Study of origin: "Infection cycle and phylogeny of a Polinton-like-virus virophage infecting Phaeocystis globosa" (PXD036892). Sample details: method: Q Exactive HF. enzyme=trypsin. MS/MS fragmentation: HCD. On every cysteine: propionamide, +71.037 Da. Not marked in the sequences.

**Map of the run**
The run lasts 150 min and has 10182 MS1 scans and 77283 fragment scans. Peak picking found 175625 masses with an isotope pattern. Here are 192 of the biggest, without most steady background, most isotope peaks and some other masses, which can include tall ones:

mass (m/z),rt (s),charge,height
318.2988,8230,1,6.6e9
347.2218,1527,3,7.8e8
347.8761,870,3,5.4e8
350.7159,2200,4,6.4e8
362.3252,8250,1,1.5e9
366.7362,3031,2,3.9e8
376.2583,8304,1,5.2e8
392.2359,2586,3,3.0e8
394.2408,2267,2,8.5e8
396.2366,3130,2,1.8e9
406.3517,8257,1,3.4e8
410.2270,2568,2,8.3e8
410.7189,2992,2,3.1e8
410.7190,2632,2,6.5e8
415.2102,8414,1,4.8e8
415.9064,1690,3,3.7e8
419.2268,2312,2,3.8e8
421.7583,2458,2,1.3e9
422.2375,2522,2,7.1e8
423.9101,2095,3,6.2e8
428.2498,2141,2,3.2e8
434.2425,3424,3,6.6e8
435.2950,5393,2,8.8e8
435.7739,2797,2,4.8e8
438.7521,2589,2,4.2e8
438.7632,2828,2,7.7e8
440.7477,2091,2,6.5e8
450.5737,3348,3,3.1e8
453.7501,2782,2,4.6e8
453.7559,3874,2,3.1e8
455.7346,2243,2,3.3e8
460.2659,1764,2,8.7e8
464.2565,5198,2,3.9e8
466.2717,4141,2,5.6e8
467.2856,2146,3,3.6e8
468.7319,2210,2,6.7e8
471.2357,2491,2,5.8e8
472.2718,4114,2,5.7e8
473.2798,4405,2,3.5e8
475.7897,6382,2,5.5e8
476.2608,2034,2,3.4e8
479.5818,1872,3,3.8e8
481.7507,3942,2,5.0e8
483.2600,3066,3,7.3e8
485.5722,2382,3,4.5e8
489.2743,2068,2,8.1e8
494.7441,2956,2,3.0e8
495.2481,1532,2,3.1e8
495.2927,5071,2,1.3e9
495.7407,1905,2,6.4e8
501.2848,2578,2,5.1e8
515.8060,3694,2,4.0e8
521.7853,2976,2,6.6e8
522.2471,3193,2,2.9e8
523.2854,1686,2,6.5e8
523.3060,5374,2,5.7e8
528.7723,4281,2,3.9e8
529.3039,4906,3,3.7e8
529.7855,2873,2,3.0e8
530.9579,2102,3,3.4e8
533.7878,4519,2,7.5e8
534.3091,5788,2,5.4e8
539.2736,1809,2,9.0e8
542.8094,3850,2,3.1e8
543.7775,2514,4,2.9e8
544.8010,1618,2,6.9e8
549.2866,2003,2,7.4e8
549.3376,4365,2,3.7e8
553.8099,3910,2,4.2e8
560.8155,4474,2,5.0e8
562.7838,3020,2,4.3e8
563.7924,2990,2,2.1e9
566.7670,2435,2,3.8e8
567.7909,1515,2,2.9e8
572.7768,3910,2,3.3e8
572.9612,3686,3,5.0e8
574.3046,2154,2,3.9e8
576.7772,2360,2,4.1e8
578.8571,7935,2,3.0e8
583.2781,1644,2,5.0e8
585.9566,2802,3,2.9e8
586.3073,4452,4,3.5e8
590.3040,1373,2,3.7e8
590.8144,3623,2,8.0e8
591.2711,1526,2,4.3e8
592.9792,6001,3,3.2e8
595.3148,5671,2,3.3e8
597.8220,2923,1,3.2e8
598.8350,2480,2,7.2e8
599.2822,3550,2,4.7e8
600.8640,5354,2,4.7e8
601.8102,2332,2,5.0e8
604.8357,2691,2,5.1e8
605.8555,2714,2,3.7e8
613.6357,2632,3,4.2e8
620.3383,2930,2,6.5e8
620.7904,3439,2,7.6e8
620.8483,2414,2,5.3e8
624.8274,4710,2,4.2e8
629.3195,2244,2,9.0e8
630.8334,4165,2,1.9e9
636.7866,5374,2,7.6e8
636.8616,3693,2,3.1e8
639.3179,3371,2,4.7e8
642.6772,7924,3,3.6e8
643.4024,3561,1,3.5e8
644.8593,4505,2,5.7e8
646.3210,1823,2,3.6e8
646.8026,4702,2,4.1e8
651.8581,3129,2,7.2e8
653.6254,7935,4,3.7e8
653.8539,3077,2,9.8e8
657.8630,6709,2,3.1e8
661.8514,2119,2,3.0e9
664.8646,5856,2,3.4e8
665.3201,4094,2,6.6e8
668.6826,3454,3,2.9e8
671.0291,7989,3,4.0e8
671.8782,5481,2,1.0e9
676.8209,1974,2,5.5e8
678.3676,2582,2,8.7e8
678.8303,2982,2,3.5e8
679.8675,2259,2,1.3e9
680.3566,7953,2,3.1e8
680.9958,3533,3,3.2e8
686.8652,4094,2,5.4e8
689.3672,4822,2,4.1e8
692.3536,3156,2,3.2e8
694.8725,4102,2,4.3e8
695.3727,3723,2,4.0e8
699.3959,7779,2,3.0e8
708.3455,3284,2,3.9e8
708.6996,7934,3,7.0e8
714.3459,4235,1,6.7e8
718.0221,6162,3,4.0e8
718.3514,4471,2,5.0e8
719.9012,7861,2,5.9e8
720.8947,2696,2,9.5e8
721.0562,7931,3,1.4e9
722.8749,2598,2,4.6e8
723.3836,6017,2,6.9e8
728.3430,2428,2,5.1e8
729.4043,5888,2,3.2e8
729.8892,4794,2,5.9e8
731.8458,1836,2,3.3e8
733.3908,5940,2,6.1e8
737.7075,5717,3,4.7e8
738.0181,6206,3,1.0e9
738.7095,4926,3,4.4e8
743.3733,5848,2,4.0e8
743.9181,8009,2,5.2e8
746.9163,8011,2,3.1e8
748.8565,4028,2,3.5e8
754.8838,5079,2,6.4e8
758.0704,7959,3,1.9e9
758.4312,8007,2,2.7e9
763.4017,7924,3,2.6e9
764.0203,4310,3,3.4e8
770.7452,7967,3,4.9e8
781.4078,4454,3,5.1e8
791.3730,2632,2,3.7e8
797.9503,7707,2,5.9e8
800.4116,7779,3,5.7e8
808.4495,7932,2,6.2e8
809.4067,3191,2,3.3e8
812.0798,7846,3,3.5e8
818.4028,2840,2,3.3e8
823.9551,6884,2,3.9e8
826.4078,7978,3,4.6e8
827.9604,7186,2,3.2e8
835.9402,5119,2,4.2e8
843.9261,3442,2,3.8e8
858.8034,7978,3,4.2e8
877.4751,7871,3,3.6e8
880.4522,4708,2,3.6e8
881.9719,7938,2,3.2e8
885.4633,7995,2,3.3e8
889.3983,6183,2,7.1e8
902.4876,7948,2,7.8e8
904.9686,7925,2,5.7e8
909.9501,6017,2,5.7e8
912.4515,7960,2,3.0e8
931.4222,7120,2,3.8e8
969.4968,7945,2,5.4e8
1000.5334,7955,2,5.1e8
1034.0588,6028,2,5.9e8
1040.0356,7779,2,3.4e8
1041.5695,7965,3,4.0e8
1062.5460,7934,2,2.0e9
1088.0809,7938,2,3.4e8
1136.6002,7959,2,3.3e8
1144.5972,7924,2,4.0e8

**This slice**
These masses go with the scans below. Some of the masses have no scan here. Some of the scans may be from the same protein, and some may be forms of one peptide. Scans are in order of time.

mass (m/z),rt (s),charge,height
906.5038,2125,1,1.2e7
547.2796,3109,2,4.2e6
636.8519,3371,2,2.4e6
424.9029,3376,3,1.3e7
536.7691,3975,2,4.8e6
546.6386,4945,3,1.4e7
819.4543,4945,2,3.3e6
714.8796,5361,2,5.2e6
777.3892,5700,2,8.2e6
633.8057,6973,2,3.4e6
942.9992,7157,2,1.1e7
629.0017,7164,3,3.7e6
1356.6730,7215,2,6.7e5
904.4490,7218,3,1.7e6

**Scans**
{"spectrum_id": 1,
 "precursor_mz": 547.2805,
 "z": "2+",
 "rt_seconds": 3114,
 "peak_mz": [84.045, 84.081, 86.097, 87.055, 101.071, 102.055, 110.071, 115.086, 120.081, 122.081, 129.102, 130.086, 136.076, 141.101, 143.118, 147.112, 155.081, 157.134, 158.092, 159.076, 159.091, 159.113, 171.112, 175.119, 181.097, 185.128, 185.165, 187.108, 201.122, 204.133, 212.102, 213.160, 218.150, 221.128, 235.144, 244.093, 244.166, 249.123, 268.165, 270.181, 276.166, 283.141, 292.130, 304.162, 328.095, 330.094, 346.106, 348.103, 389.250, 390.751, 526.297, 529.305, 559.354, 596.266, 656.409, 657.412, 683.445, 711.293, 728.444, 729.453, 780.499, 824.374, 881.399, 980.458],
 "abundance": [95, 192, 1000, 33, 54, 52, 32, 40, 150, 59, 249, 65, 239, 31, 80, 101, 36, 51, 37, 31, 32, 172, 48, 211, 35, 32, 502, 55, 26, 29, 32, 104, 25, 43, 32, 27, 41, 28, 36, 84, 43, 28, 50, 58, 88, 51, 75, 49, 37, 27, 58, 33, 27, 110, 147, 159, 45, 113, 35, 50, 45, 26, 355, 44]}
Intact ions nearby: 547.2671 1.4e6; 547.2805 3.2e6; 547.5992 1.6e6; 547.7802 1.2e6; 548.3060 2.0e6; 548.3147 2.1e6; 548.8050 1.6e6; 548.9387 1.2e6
Peptide call: IVGIDYEER, confident, 99%
From: Methyltransferase domain-containing protein (PANT1444_LOCUS14950, A0A6T7SUS1, Phaeocystis antarctica)
What each peak is: 84.045: immonium E-H2O; 86.097: immonium L/I; 102.055: immonium E; 136.076: immonium Y; 143.118: int(GI-CO); 158.092: y1-NH3; 171.112: int(GI); 175.119: y1; 185.165: a2; 213.160: b2; 270.181: b3; 304.162: y2; 596.266: y4; 711.293: y5; 824.374: y6; 881.399: y7; 980.458: y8

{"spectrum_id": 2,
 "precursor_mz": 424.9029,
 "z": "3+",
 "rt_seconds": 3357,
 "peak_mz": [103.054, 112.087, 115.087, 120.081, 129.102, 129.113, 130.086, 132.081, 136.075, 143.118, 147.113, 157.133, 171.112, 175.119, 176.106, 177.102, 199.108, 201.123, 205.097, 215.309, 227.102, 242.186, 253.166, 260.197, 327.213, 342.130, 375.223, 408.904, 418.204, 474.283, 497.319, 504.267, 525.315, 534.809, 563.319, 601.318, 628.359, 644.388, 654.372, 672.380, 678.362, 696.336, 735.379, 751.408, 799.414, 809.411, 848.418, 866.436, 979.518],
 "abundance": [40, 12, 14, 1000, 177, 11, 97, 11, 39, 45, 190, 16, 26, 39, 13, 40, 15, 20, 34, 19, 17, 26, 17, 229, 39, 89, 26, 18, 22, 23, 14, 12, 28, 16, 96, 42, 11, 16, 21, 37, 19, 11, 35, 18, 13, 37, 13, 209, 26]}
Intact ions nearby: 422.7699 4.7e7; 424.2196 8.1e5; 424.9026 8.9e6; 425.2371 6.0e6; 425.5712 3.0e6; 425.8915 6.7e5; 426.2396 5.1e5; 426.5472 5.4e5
Peptide call: FGLRPTPEDLK, confident, 99%
From: Uncharacterized protein (PANT1444_LOCUS20710, A0A7S0I4Z8, Phaeocystis antarctica)
What each peak is: 112.087: immonium R-NH3; 120.081: immonium F; 129.102: y1-H2O; 129.113: immonium R; 130.086: y1-NH3; 143.118: int(GL-CO); 147.113: y1; 171.112: int(GL); 177.102: a2; 199.108: int(PT); 205.097: b2; 227.102: int(PE); 242.186: y2-H2O; 260.197: y2; 327.213: int(GLR); 342.130: int(PED); 375.223: y3; 474.283: b4; 504.267: y4; 534.809: y9^2; 563.319: y10^2; 601.318: y5; 644.388: a6; 654.372: b6-H2O; 672.380: b6; 799.414: y7

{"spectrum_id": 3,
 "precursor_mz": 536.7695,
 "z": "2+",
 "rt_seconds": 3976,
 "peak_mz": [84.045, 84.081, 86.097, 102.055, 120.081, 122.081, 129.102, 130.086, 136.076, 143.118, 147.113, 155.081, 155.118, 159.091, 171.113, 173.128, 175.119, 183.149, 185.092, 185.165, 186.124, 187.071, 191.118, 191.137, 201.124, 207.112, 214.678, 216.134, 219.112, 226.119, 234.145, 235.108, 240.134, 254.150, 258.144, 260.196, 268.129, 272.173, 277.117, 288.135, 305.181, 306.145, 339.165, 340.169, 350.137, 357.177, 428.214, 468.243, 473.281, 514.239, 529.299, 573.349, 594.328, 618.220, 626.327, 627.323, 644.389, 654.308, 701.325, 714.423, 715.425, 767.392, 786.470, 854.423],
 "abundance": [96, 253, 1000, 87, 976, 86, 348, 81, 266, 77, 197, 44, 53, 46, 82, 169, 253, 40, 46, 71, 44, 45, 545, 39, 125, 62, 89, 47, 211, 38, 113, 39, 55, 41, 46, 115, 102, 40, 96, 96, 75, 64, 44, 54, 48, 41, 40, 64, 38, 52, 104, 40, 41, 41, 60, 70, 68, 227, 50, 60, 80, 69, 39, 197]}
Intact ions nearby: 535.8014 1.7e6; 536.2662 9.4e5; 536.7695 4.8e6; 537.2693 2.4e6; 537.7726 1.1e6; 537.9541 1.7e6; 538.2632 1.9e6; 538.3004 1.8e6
Peptide call: AFSLGEYASK, confident, 99%
From: Dipeptidase (PANT1444_LOCUS7923, A0A7S0EIM9, Phaeocystis antarctica)
What each peak is: 84.045: immonium E-H2O; 84.081: immonium K-NH3; 86.097: immonium L/I; 102.055: immonium E; 120.081: immonium F; 129.102: y1-H2O; 130.086: y1-NH3; 136.076: immonium Y; 143.118: int(LG-CO); 147.113: y1; 171.113: int(LG); 173.128: int(SL-CO); 187.071: int(GE); 191.118: a2; 201.124: int(SL); 207.112: int(FS-CO); 216.134: y2-H2O; 219.112: b2; 234.145: y2; 235.108: int(FS); 240.134: int(SLG-H2O); 258.144: int(SLG); 288.135: b3-H2O; 305.181: y3; 306.145: b3; 350.137: int(GEY); 468.243: y4; 654.308: y6; 767.392: y7; 854.423: y8

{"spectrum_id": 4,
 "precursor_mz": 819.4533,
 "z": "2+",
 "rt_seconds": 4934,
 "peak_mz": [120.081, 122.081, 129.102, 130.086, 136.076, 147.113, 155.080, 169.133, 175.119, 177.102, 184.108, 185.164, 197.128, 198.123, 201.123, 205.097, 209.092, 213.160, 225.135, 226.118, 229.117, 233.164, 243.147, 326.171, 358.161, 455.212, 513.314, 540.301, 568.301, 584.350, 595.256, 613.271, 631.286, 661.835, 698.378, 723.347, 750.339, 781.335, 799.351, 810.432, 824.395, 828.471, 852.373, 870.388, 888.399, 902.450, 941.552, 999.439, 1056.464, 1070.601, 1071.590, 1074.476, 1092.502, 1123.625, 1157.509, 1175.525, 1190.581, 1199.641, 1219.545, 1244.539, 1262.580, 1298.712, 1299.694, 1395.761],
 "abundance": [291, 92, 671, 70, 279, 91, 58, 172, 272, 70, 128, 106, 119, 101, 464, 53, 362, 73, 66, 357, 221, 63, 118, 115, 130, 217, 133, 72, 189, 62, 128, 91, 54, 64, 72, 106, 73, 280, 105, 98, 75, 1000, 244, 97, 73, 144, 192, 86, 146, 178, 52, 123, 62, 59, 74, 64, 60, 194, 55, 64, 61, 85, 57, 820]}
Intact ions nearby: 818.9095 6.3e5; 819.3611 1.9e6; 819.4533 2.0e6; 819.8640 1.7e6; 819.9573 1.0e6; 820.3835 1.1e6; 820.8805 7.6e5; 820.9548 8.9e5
Peptide call: unidentified

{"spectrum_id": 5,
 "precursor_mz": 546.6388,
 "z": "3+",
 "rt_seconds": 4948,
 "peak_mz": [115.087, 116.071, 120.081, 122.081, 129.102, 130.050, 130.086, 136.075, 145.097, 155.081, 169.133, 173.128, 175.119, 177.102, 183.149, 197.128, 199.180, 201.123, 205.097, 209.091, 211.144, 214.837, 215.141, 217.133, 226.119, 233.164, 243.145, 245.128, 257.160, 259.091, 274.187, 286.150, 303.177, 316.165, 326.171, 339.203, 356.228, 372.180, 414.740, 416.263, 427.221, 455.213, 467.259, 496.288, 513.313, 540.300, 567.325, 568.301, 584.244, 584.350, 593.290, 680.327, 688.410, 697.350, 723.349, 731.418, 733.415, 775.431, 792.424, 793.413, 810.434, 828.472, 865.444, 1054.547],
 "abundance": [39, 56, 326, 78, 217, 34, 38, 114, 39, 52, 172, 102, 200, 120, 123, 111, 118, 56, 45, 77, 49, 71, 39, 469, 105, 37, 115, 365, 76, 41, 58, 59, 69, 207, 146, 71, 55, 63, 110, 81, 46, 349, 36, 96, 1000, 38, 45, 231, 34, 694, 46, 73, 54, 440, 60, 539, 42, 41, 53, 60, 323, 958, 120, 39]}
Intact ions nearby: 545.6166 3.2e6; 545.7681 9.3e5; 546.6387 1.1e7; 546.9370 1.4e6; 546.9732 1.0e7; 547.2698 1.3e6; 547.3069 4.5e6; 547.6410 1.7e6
Peptide call: no peptide assigned

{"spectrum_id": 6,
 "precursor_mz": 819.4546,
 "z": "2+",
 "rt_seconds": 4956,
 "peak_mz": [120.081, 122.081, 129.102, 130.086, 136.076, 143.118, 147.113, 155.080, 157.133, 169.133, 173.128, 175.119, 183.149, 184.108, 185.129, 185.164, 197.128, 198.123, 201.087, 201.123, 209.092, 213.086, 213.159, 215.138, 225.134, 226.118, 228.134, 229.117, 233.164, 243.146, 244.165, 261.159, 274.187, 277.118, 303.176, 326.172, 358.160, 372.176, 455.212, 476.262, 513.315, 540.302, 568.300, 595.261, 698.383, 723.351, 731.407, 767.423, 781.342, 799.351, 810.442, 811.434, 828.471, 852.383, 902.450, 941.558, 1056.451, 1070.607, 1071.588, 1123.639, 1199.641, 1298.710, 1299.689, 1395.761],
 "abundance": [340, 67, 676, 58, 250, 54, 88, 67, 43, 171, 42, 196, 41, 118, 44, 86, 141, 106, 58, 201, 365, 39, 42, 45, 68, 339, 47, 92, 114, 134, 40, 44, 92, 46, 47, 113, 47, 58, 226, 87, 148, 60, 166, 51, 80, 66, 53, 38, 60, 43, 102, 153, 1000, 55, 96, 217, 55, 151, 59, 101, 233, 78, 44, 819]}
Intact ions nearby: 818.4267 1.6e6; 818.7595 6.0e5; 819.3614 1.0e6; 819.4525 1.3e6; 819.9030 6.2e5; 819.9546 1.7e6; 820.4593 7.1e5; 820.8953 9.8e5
Peptide call: no peptide assigned

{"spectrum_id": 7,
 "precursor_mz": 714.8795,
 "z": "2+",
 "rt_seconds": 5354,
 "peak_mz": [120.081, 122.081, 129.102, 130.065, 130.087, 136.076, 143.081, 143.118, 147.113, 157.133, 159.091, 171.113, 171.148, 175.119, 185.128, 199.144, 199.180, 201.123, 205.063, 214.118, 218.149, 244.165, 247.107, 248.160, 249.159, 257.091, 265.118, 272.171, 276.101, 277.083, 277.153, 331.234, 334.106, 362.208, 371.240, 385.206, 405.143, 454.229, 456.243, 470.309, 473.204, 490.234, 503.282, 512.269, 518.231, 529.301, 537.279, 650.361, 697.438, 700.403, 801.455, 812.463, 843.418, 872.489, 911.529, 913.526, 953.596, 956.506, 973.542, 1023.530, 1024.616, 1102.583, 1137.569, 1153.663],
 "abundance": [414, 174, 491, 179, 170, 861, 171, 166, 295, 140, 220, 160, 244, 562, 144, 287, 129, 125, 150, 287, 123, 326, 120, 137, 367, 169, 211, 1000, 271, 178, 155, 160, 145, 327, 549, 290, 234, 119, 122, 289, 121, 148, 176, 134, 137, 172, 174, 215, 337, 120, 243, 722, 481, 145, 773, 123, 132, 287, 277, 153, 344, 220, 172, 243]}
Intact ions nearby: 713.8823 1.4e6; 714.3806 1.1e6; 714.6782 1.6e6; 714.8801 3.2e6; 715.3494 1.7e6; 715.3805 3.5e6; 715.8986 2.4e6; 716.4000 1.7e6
Peptide call: AGM[+15.9949]ELVENVVVPR, confident, 99%
From: Methyltransferase domain-containing protein (PANT1444_LOCUS14950, A0A6T7SUS1, Phaeocystis antarctica)
What each peak is: 175.119: y1; 272.171: y2; 276.101: b3; 334.106: int(GM[+15.9949]E); 371.240: y3; 405.143: b4; 454.229: b5-CH4SO; 456.243: int(LVEN); 470.309: y4; 490.234: a5; 518.231: b5; 812.463: y7; 911.529: y8; 1024.616: y9; 1153.663: y10

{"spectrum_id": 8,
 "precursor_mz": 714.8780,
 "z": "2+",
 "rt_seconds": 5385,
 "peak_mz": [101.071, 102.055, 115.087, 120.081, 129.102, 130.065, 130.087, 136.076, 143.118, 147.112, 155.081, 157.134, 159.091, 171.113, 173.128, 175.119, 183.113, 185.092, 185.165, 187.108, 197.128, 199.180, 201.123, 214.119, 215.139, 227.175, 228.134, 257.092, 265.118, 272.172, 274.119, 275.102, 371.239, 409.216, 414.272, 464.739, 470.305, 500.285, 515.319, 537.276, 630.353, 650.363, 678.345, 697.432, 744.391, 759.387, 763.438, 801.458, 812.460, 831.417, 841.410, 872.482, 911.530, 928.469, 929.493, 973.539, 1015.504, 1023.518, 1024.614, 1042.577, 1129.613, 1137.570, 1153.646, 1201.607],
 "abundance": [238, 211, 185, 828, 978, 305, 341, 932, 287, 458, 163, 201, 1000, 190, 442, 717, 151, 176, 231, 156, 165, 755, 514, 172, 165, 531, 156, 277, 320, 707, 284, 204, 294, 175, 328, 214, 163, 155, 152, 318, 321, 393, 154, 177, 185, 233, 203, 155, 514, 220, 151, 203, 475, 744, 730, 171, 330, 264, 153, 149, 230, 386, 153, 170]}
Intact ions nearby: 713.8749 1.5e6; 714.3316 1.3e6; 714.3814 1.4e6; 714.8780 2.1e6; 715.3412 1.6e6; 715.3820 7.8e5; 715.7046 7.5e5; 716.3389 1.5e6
Same precursor as scan 7. Shared peaks include that scan's y1, y2, y3, y4, y7, y8, y9 and y10.
Peptide call: AGM[+15.9949]ELVENVVVPR, confident, 99%
From: Methyltransferase domain-containing protein (PANT1444_LOCUS14950, A0A6T7SUS1, Phaeocystis antarctica)
What each peak is: 101.071: a2; 102.055: immonium E; 175.119: y1; 272.172: y2; 371.239: y3; 470.305: y4; 812.460: y7; 911.530: y8; 1024.614: y9; 1153.646: y10

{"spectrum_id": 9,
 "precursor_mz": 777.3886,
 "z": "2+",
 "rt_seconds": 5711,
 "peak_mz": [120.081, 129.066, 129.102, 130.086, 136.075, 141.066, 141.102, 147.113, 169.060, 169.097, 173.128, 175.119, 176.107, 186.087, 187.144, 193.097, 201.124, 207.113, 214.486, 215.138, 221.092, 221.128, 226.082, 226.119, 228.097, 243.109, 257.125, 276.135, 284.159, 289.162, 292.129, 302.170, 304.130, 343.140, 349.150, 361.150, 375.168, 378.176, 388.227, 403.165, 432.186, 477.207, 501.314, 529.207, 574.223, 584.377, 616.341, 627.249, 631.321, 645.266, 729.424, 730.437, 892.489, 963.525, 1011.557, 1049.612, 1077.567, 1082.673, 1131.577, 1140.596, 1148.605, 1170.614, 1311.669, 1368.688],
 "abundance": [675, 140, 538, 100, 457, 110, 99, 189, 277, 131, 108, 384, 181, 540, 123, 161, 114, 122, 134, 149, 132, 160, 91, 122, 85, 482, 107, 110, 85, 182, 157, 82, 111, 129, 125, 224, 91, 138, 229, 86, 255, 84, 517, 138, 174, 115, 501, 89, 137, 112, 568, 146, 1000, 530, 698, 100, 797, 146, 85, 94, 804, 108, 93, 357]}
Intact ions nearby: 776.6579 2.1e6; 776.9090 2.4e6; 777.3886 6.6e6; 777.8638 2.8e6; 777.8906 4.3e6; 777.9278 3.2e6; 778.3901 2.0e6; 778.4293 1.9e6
Peptide call: GQGYANAYLDIVNR, confident, 99%
From: Uncharacterized protein (PANT1444_LOCUS20710, A0A7S0I4Z8, Phaeocystis antarctica)
What each peak is: 136.075: immonium Y; 169.060: b2-NH3; 175.119: y1; 186.087: b2; 193.097: int(GY-CO); 221.092: int(GY); 226.082: b3-NH3; 243.109: b3; 257.125: int(ANA); 289.162: y2; 292.129: int(GYA); 349.150: int(QGY); 388.227: y3; 477.207: b5; 501.314: y4; 574.223: b6-NH3; 616.341: y5; 645.266: b7-NH3; 729.424: y6; 892.489: y7; 963.525: y8; 1077.567: y9; 1131.577: y10-NH3; 1148.605: y10; 1311.669: y11; 1368.688: y12

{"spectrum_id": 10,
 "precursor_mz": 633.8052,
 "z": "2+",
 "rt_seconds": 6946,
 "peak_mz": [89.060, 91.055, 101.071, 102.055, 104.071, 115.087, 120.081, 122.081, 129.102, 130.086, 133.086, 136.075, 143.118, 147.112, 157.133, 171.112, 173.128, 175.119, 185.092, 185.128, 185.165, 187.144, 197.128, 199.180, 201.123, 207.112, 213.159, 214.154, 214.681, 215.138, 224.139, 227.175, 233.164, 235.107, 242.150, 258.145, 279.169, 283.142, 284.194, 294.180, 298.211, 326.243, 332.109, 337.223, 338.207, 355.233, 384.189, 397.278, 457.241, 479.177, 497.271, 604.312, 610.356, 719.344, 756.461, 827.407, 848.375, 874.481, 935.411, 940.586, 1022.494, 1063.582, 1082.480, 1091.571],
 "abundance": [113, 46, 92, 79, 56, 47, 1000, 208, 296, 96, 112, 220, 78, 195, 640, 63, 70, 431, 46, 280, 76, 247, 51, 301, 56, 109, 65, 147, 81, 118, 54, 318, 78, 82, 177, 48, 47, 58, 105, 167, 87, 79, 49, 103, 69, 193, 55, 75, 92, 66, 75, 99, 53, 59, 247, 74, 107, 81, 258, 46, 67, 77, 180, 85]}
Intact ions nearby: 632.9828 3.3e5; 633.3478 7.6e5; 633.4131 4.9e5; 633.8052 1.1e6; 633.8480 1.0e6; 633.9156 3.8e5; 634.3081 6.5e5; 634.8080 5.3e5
Peptide call: ALFSEDFYFK, confident, 99%
From: Uncharacterized protein (PANT1444_LOCUS20710, A0A7S0I4Z8, Phaeocystis antarctica)
What each peak is: 102.055: immonium E; 120.081: immonium F; 129.102: y1-H2O; 130.086: y1-NH3; 136.075: immonium Y; 147.112: y1; 157.133: a2; 185.128: b2; 294.180: y2; 332.109: int(SED); 457.241: y3; 479.177: int(FSED); 604.312: y4; 719.344: y5; 848.375: y6; 935.411: y7; 1082.480: y8

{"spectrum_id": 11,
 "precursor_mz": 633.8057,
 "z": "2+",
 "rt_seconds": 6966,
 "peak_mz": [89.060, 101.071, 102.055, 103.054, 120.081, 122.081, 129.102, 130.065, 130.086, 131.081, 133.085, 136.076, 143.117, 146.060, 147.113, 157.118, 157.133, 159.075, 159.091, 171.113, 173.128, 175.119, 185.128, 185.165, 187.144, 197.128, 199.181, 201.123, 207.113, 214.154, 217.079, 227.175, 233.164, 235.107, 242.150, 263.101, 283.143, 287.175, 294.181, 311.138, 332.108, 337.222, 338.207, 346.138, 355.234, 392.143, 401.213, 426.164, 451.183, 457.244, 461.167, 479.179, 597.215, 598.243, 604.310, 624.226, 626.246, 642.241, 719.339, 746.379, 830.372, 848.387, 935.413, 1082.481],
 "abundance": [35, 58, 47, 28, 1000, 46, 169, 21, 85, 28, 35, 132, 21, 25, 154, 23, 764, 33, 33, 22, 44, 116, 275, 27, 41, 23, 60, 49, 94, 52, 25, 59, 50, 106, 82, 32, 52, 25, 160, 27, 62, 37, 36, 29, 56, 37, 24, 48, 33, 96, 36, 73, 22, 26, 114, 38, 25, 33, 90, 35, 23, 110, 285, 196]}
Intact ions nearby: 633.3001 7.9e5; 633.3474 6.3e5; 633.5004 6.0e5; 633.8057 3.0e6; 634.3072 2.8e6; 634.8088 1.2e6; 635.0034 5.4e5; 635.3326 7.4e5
Same precursor as scan 10 and at about the same time. Shared peaks include scan 10's y1, y2, y3, y4, y5, y6, y7 and y8.
Peptide call: ALFSEDFYFK, confident, 99%
From: Uncharacterized protein (PANT1444_LOCUS20710, A0A7S0I4Z8, Phaeocystis antarctica)
What each peak is: 102.055: immonium E; 120.081: immonium F; 129.102: y1-H2O; 130.086: y1-NH3; 136.076: immonium Y; 147.113: y1; 157.133: a2; 185.128: b2; 207.113: int(FS-CO); 235.107: int(FS); 263.101: int(DF); 283.143: int(FY-CO); 294.181: y2; 311.138: int(FY); 332.108: int(SED); 392.143: int(EDF); 426.164: int(DFY); 457.244: y3; 479.179: int(FSED); 604.310: y4; 719.339: y5; 830.372: y6-H2O; 848.387: y6; 935.413: y7; 1082.481: y8

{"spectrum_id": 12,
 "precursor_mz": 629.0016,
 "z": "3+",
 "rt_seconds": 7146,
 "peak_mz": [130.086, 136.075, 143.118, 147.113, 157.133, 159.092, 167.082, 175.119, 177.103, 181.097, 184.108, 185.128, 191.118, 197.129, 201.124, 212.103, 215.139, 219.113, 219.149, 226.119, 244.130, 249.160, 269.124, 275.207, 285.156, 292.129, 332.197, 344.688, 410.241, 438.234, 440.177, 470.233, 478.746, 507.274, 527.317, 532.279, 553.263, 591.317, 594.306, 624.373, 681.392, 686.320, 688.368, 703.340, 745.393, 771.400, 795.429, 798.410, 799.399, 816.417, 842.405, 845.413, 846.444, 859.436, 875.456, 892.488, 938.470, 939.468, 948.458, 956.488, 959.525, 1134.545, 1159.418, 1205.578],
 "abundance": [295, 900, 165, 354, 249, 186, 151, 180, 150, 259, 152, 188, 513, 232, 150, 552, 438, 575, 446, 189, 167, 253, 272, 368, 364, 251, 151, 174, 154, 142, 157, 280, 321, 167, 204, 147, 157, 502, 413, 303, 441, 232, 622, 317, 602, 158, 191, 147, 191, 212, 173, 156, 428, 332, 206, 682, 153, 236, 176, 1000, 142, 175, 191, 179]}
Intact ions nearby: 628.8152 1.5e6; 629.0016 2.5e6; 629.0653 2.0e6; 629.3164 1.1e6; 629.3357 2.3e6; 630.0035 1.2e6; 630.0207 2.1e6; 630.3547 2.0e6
Peptide call: FVDGLNGLIPNGPPSM[+15.9949]IK, confident, 99%
From: UTP--glucose-1-phosphate uridylyltransferase (PANT1444_LOCUS7697, A0A7S0EEI2, Phaeocystis antarctica)
What each peak is: 130.086: y1-NH3; 147.113: y1; 219.149: a2; 269.124: int(PNG); 285.156: int(GLN); 344.688: y6^2; 470.233: y9-NH3^2; 478.746: y9^2; 527.317: y5-CH4SO; 532.279: b5; 591.317: y5; 624.373: y6-CH4SO; 681.392: y7-CH4SO; 686.320: b7-NH3; 688.368: y6; 703.340: b7; 745.393: y7; 798.410: b8-H2O; 799.399: b8-NH3; 816.417: b8; 842.405: y8-NH3; 859.436: y8; 892.488: y9-CH4SO; 938.470: y9-H2O; 939.468: y9-NH3; 956.488: y9

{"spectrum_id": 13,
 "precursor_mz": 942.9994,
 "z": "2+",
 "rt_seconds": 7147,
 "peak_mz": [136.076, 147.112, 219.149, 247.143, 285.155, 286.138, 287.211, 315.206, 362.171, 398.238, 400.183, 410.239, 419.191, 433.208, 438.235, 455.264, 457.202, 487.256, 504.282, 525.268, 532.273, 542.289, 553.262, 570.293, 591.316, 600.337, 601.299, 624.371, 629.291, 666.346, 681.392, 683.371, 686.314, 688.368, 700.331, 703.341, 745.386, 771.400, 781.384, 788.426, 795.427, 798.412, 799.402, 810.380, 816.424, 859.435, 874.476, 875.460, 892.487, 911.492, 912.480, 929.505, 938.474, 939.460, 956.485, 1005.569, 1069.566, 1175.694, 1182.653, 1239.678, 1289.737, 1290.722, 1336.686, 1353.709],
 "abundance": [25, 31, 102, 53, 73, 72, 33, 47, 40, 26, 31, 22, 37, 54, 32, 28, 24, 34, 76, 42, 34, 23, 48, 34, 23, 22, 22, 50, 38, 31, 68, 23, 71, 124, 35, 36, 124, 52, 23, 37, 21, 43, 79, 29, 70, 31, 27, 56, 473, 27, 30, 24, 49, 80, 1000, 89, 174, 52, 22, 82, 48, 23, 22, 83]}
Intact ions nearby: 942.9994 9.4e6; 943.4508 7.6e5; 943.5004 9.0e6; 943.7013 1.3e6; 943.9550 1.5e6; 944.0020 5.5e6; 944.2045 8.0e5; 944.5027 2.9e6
Same neutral mass as scan 12, in a different charge state and at about the same time. Recurring here: that scan's b7, b8, y1, y5, y6, y7, y8 and y9.
Peptide call: FVDGLNGLIPNGPPSM[+15.9949]IK, confident, 98%
From: UTP--glucose-1-phosphate uridylyltransferase (PANT1444_LOCUS7697, A0A7S0EEI2, Phaeocystis antarctica)
What each peak is: 147.112: y1; 219.149: a2; 247.143: b2; 285.155: int(GLN); 286.138: int(DGL); 362.171: b3; 398.238: int(LNGL); 400.183: int(DGLN); 419.191: b4; 504.282: a5; 532.273: b5; 591.316: y5; 624.371: y6-CH4SO; 629.291: b6-NH3; 681.392: y7-CH4SO; 686.314: b7-NH3; 688.368: y6; 703.341: b7; 745.386: y7; 788.426: a8; 798.412: b8-H2O; 799.402: b8-NH3; 816.424: b8; 859.435: y8; 892.487: y9-CH4SO; 911.492: b9-H2O; 912.480: b9-NH3; 929.505: b9; 938.474: y9-H2O; 939.460: y9-NH3; 956.485: y9; 1005.569: y10-CH4SO; 1069.566: y10; 1182.653: y11; 1239.678: y12; 1336.686: y13-NH3; 1353.709: y13

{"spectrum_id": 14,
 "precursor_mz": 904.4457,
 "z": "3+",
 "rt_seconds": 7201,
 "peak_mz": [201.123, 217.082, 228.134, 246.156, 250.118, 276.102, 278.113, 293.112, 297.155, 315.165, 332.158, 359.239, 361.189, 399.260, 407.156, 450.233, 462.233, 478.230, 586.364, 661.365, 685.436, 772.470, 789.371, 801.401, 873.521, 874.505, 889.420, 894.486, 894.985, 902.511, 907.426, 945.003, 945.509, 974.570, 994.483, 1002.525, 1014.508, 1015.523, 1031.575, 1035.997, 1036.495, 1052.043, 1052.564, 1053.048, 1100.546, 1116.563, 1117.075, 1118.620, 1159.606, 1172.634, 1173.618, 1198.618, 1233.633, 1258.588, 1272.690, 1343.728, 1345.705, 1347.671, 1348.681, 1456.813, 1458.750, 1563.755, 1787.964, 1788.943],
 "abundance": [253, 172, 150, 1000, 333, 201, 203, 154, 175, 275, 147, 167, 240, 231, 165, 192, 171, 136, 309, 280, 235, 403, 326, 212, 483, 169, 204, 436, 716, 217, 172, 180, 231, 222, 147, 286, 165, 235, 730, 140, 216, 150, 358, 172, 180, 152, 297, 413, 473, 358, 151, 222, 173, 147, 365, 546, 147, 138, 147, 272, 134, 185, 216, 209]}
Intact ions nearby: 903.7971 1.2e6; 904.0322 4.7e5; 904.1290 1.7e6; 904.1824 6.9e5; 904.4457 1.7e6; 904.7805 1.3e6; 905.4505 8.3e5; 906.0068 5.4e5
Peptide call: AM[+15.9949]GLFGNTVLQSENDSGTTSVNLLAR, confident, 99%
From: Uncharacterized protein (PANT1444_LOCUS20710, A0A7S0I4Z8, Phaeocystis antarctica)
What each peak is: 246.156: y2; 276.102: b3; 297.155: int(NTV-H2O); 315.165: int(NTV); 359.239: y3; 586.364: y5; 685.436: y6; 772.470: y7; 873.521: y8; 889.420: b9-H2O; 907.426: b9; 974.570: y9; 994.483: y19-NH3^2; 1002.525: b10-H2O; 1031.575: y10; 1118.620: y11; 1233.633: y12; 1347.671: y13; 1348.681: y13 13C; 1563.755: y15

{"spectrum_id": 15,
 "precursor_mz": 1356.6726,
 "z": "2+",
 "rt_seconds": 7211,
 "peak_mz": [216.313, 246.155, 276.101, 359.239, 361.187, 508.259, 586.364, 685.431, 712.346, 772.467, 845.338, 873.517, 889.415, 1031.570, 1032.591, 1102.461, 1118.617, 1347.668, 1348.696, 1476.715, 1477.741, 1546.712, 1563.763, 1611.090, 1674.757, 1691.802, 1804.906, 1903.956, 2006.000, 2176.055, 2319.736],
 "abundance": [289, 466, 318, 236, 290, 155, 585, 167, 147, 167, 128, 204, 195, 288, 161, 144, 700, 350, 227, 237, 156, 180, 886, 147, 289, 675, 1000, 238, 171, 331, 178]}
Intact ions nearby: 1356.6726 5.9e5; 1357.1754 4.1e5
Peptide call: AM[+15.9949]GLFGNTVLQSENDSGTTSVNLLAR at M+1, confident, 99%
From: Uncharacterized protein (PANT1444_LOCUS20710, A0A7S0I4Z8, Phaeocystis antarctica)
What each peak is: 246.155: y2; 276.101: b3; 359.239: y3; 586.364: y5; 685.431: y6; 772.467: y7; 873.517: y8; 889.415: b9-H2O; 1031.570: y10; 1118.617: y11; 1347.668: y13; 1476.715: y14; 1546.712: y15-NH3; 1563.763: y15; 1691.802: y16; 1804.906: y17; 1903.956: y18; 2176.055: y21

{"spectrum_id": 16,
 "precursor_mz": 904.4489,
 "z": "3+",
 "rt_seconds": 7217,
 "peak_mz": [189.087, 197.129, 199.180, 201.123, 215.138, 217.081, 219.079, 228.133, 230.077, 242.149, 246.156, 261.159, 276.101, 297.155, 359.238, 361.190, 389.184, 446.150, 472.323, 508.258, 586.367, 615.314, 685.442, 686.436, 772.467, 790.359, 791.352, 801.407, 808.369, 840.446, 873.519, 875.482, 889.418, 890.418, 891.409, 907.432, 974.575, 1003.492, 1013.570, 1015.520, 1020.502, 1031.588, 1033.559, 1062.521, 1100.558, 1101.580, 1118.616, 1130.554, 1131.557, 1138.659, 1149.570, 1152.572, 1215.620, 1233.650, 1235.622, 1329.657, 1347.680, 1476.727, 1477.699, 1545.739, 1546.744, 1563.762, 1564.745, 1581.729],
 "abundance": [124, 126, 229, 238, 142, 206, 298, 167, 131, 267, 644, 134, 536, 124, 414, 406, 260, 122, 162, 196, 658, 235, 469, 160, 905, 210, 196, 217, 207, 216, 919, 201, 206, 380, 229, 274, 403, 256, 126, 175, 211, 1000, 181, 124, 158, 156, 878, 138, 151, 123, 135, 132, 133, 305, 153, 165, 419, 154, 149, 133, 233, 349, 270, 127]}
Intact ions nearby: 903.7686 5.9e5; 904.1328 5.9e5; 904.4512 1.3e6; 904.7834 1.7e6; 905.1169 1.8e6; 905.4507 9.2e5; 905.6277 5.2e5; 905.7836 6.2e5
Same precursor as scan 14 and at about the same time. Shared peaks include scan 14's y7, y8, y9, y10, y11, y12, y13 and y15.
Peptide call: AM[+15.9949]GLFGNTVLQSENDSGTTSVNLLAR, confident, 99%
From: Uncharacterized protein (PANT1444_LOCUS20710, A0A7S0I4Z8, Phaeocystis antarctica)
What each peak is: 189.087: int(TS); 201.123: int(TV); 217.081: int(SE); 219.079: b2; 228.133: int(NL); 230.077: int(ND); 242.149: int(LQ); 246.156: y2; 261.159: int(LF); 276.101: b3; 359.238: y3; 361.190: a4; 389.184: b4; 446.150: int(SEND); 472.323: y4; 586.367: y5; 685.442: y6; 772.467: y7; 790.359: b8-H2O; 791.352: b8-NH3; 808.369: b8; 873.519: y8; 889.418: b9-H2O; 890.418: b9-NH3; 907.432: b9; 974.575: y9; 1003.492: b10-NH3; 1013.570: y10-H2O; 1020.502: b10; 1031.588: y10; 1101.580: y11-NH3; 1118.616: y11; 1130.554: b11-H2O; 1131.557: b11-NH3; 1215.620: y12-H2O; 1233.650: y12; 1235.622: b12; 1329.657: y13-H2O; 1347.680: y13; 1476.727: y14; 1545.739: y15-H2O; 1546.744: y15-NH3; 1563.762: y15

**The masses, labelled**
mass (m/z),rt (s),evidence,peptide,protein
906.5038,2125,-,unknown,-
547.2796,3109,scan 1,IVGIDYEER,Methyltransferase domain-containing protein (A0A6T7SUS1)
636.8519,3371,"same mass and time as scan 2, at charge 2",FGLRPTPEDLK,Uncharacterized protein (A0A7S0I4Z8)
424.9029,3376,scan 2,FGLRPTPEDLK,Uncharacterized protein (A0A7S0I4Z8)
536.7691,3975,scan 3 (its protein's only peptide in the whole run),AFSLGEYASK,Dipeptidase (A0A7S0EIM9) (rests on one peptide)
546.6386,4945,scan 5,unknown,-
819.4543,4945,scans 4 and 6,unknown,-
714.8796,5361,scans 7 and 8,AGM[+15.9949]ELVENVVVPR,Methyltransferase domain-containing protein (A0A6T7SUS1)
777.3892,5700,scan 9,GQGYANAYLDIVNR,Uncharacterized protein (A0A7S0I4Z8)
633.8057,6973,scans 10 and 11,ALFSEDFYFK,Uncharacterized protein (A0A7S0I4Z8)
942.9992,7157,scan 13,FVDGLNGLIPNGPPSM[+15.9949]IK,UTP--glucose-1-phosphate uridylyltransferase (A0A7S0EEI2)
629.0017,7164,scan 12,FVDGLNGLIPNGPPSM[+15.9949]IK,UTP--glucose-1-phosphate uridylyltransferase (A0A7S0EEI2)
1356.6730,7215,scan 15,AM[+15.9949]GLFGNTVLQSENDSGTTSVNLLAR at M+1,Uncharacterized protein (A0A7S0I4Z8)
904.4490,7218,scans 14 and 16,AM[+15.9949]GLFGNTVLQSENDSGTTSVNLLAR,Uncharacterized protein (A0A7S0I4Z8)

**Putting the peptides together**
- Scans 1, 7 and 8: 2 peptides of Methyltransferase domain-containing protein (PANT1444_LOCUS14950, A0A6T7SUS1, Phaeocystis antarctica). These scans cover residues 79-87 and 202-214 of its 233 residues.
- Scans 2, 9, 10, 11, 14, 15 and 16: 4 peptides of Uncharacterized protein (PANT1444_LOCUS20710, A0A7S0I4Z8, Phaeocystis antarctica). These scans cover residues 100-120, 203-228 and 260-273 of its 290 residues.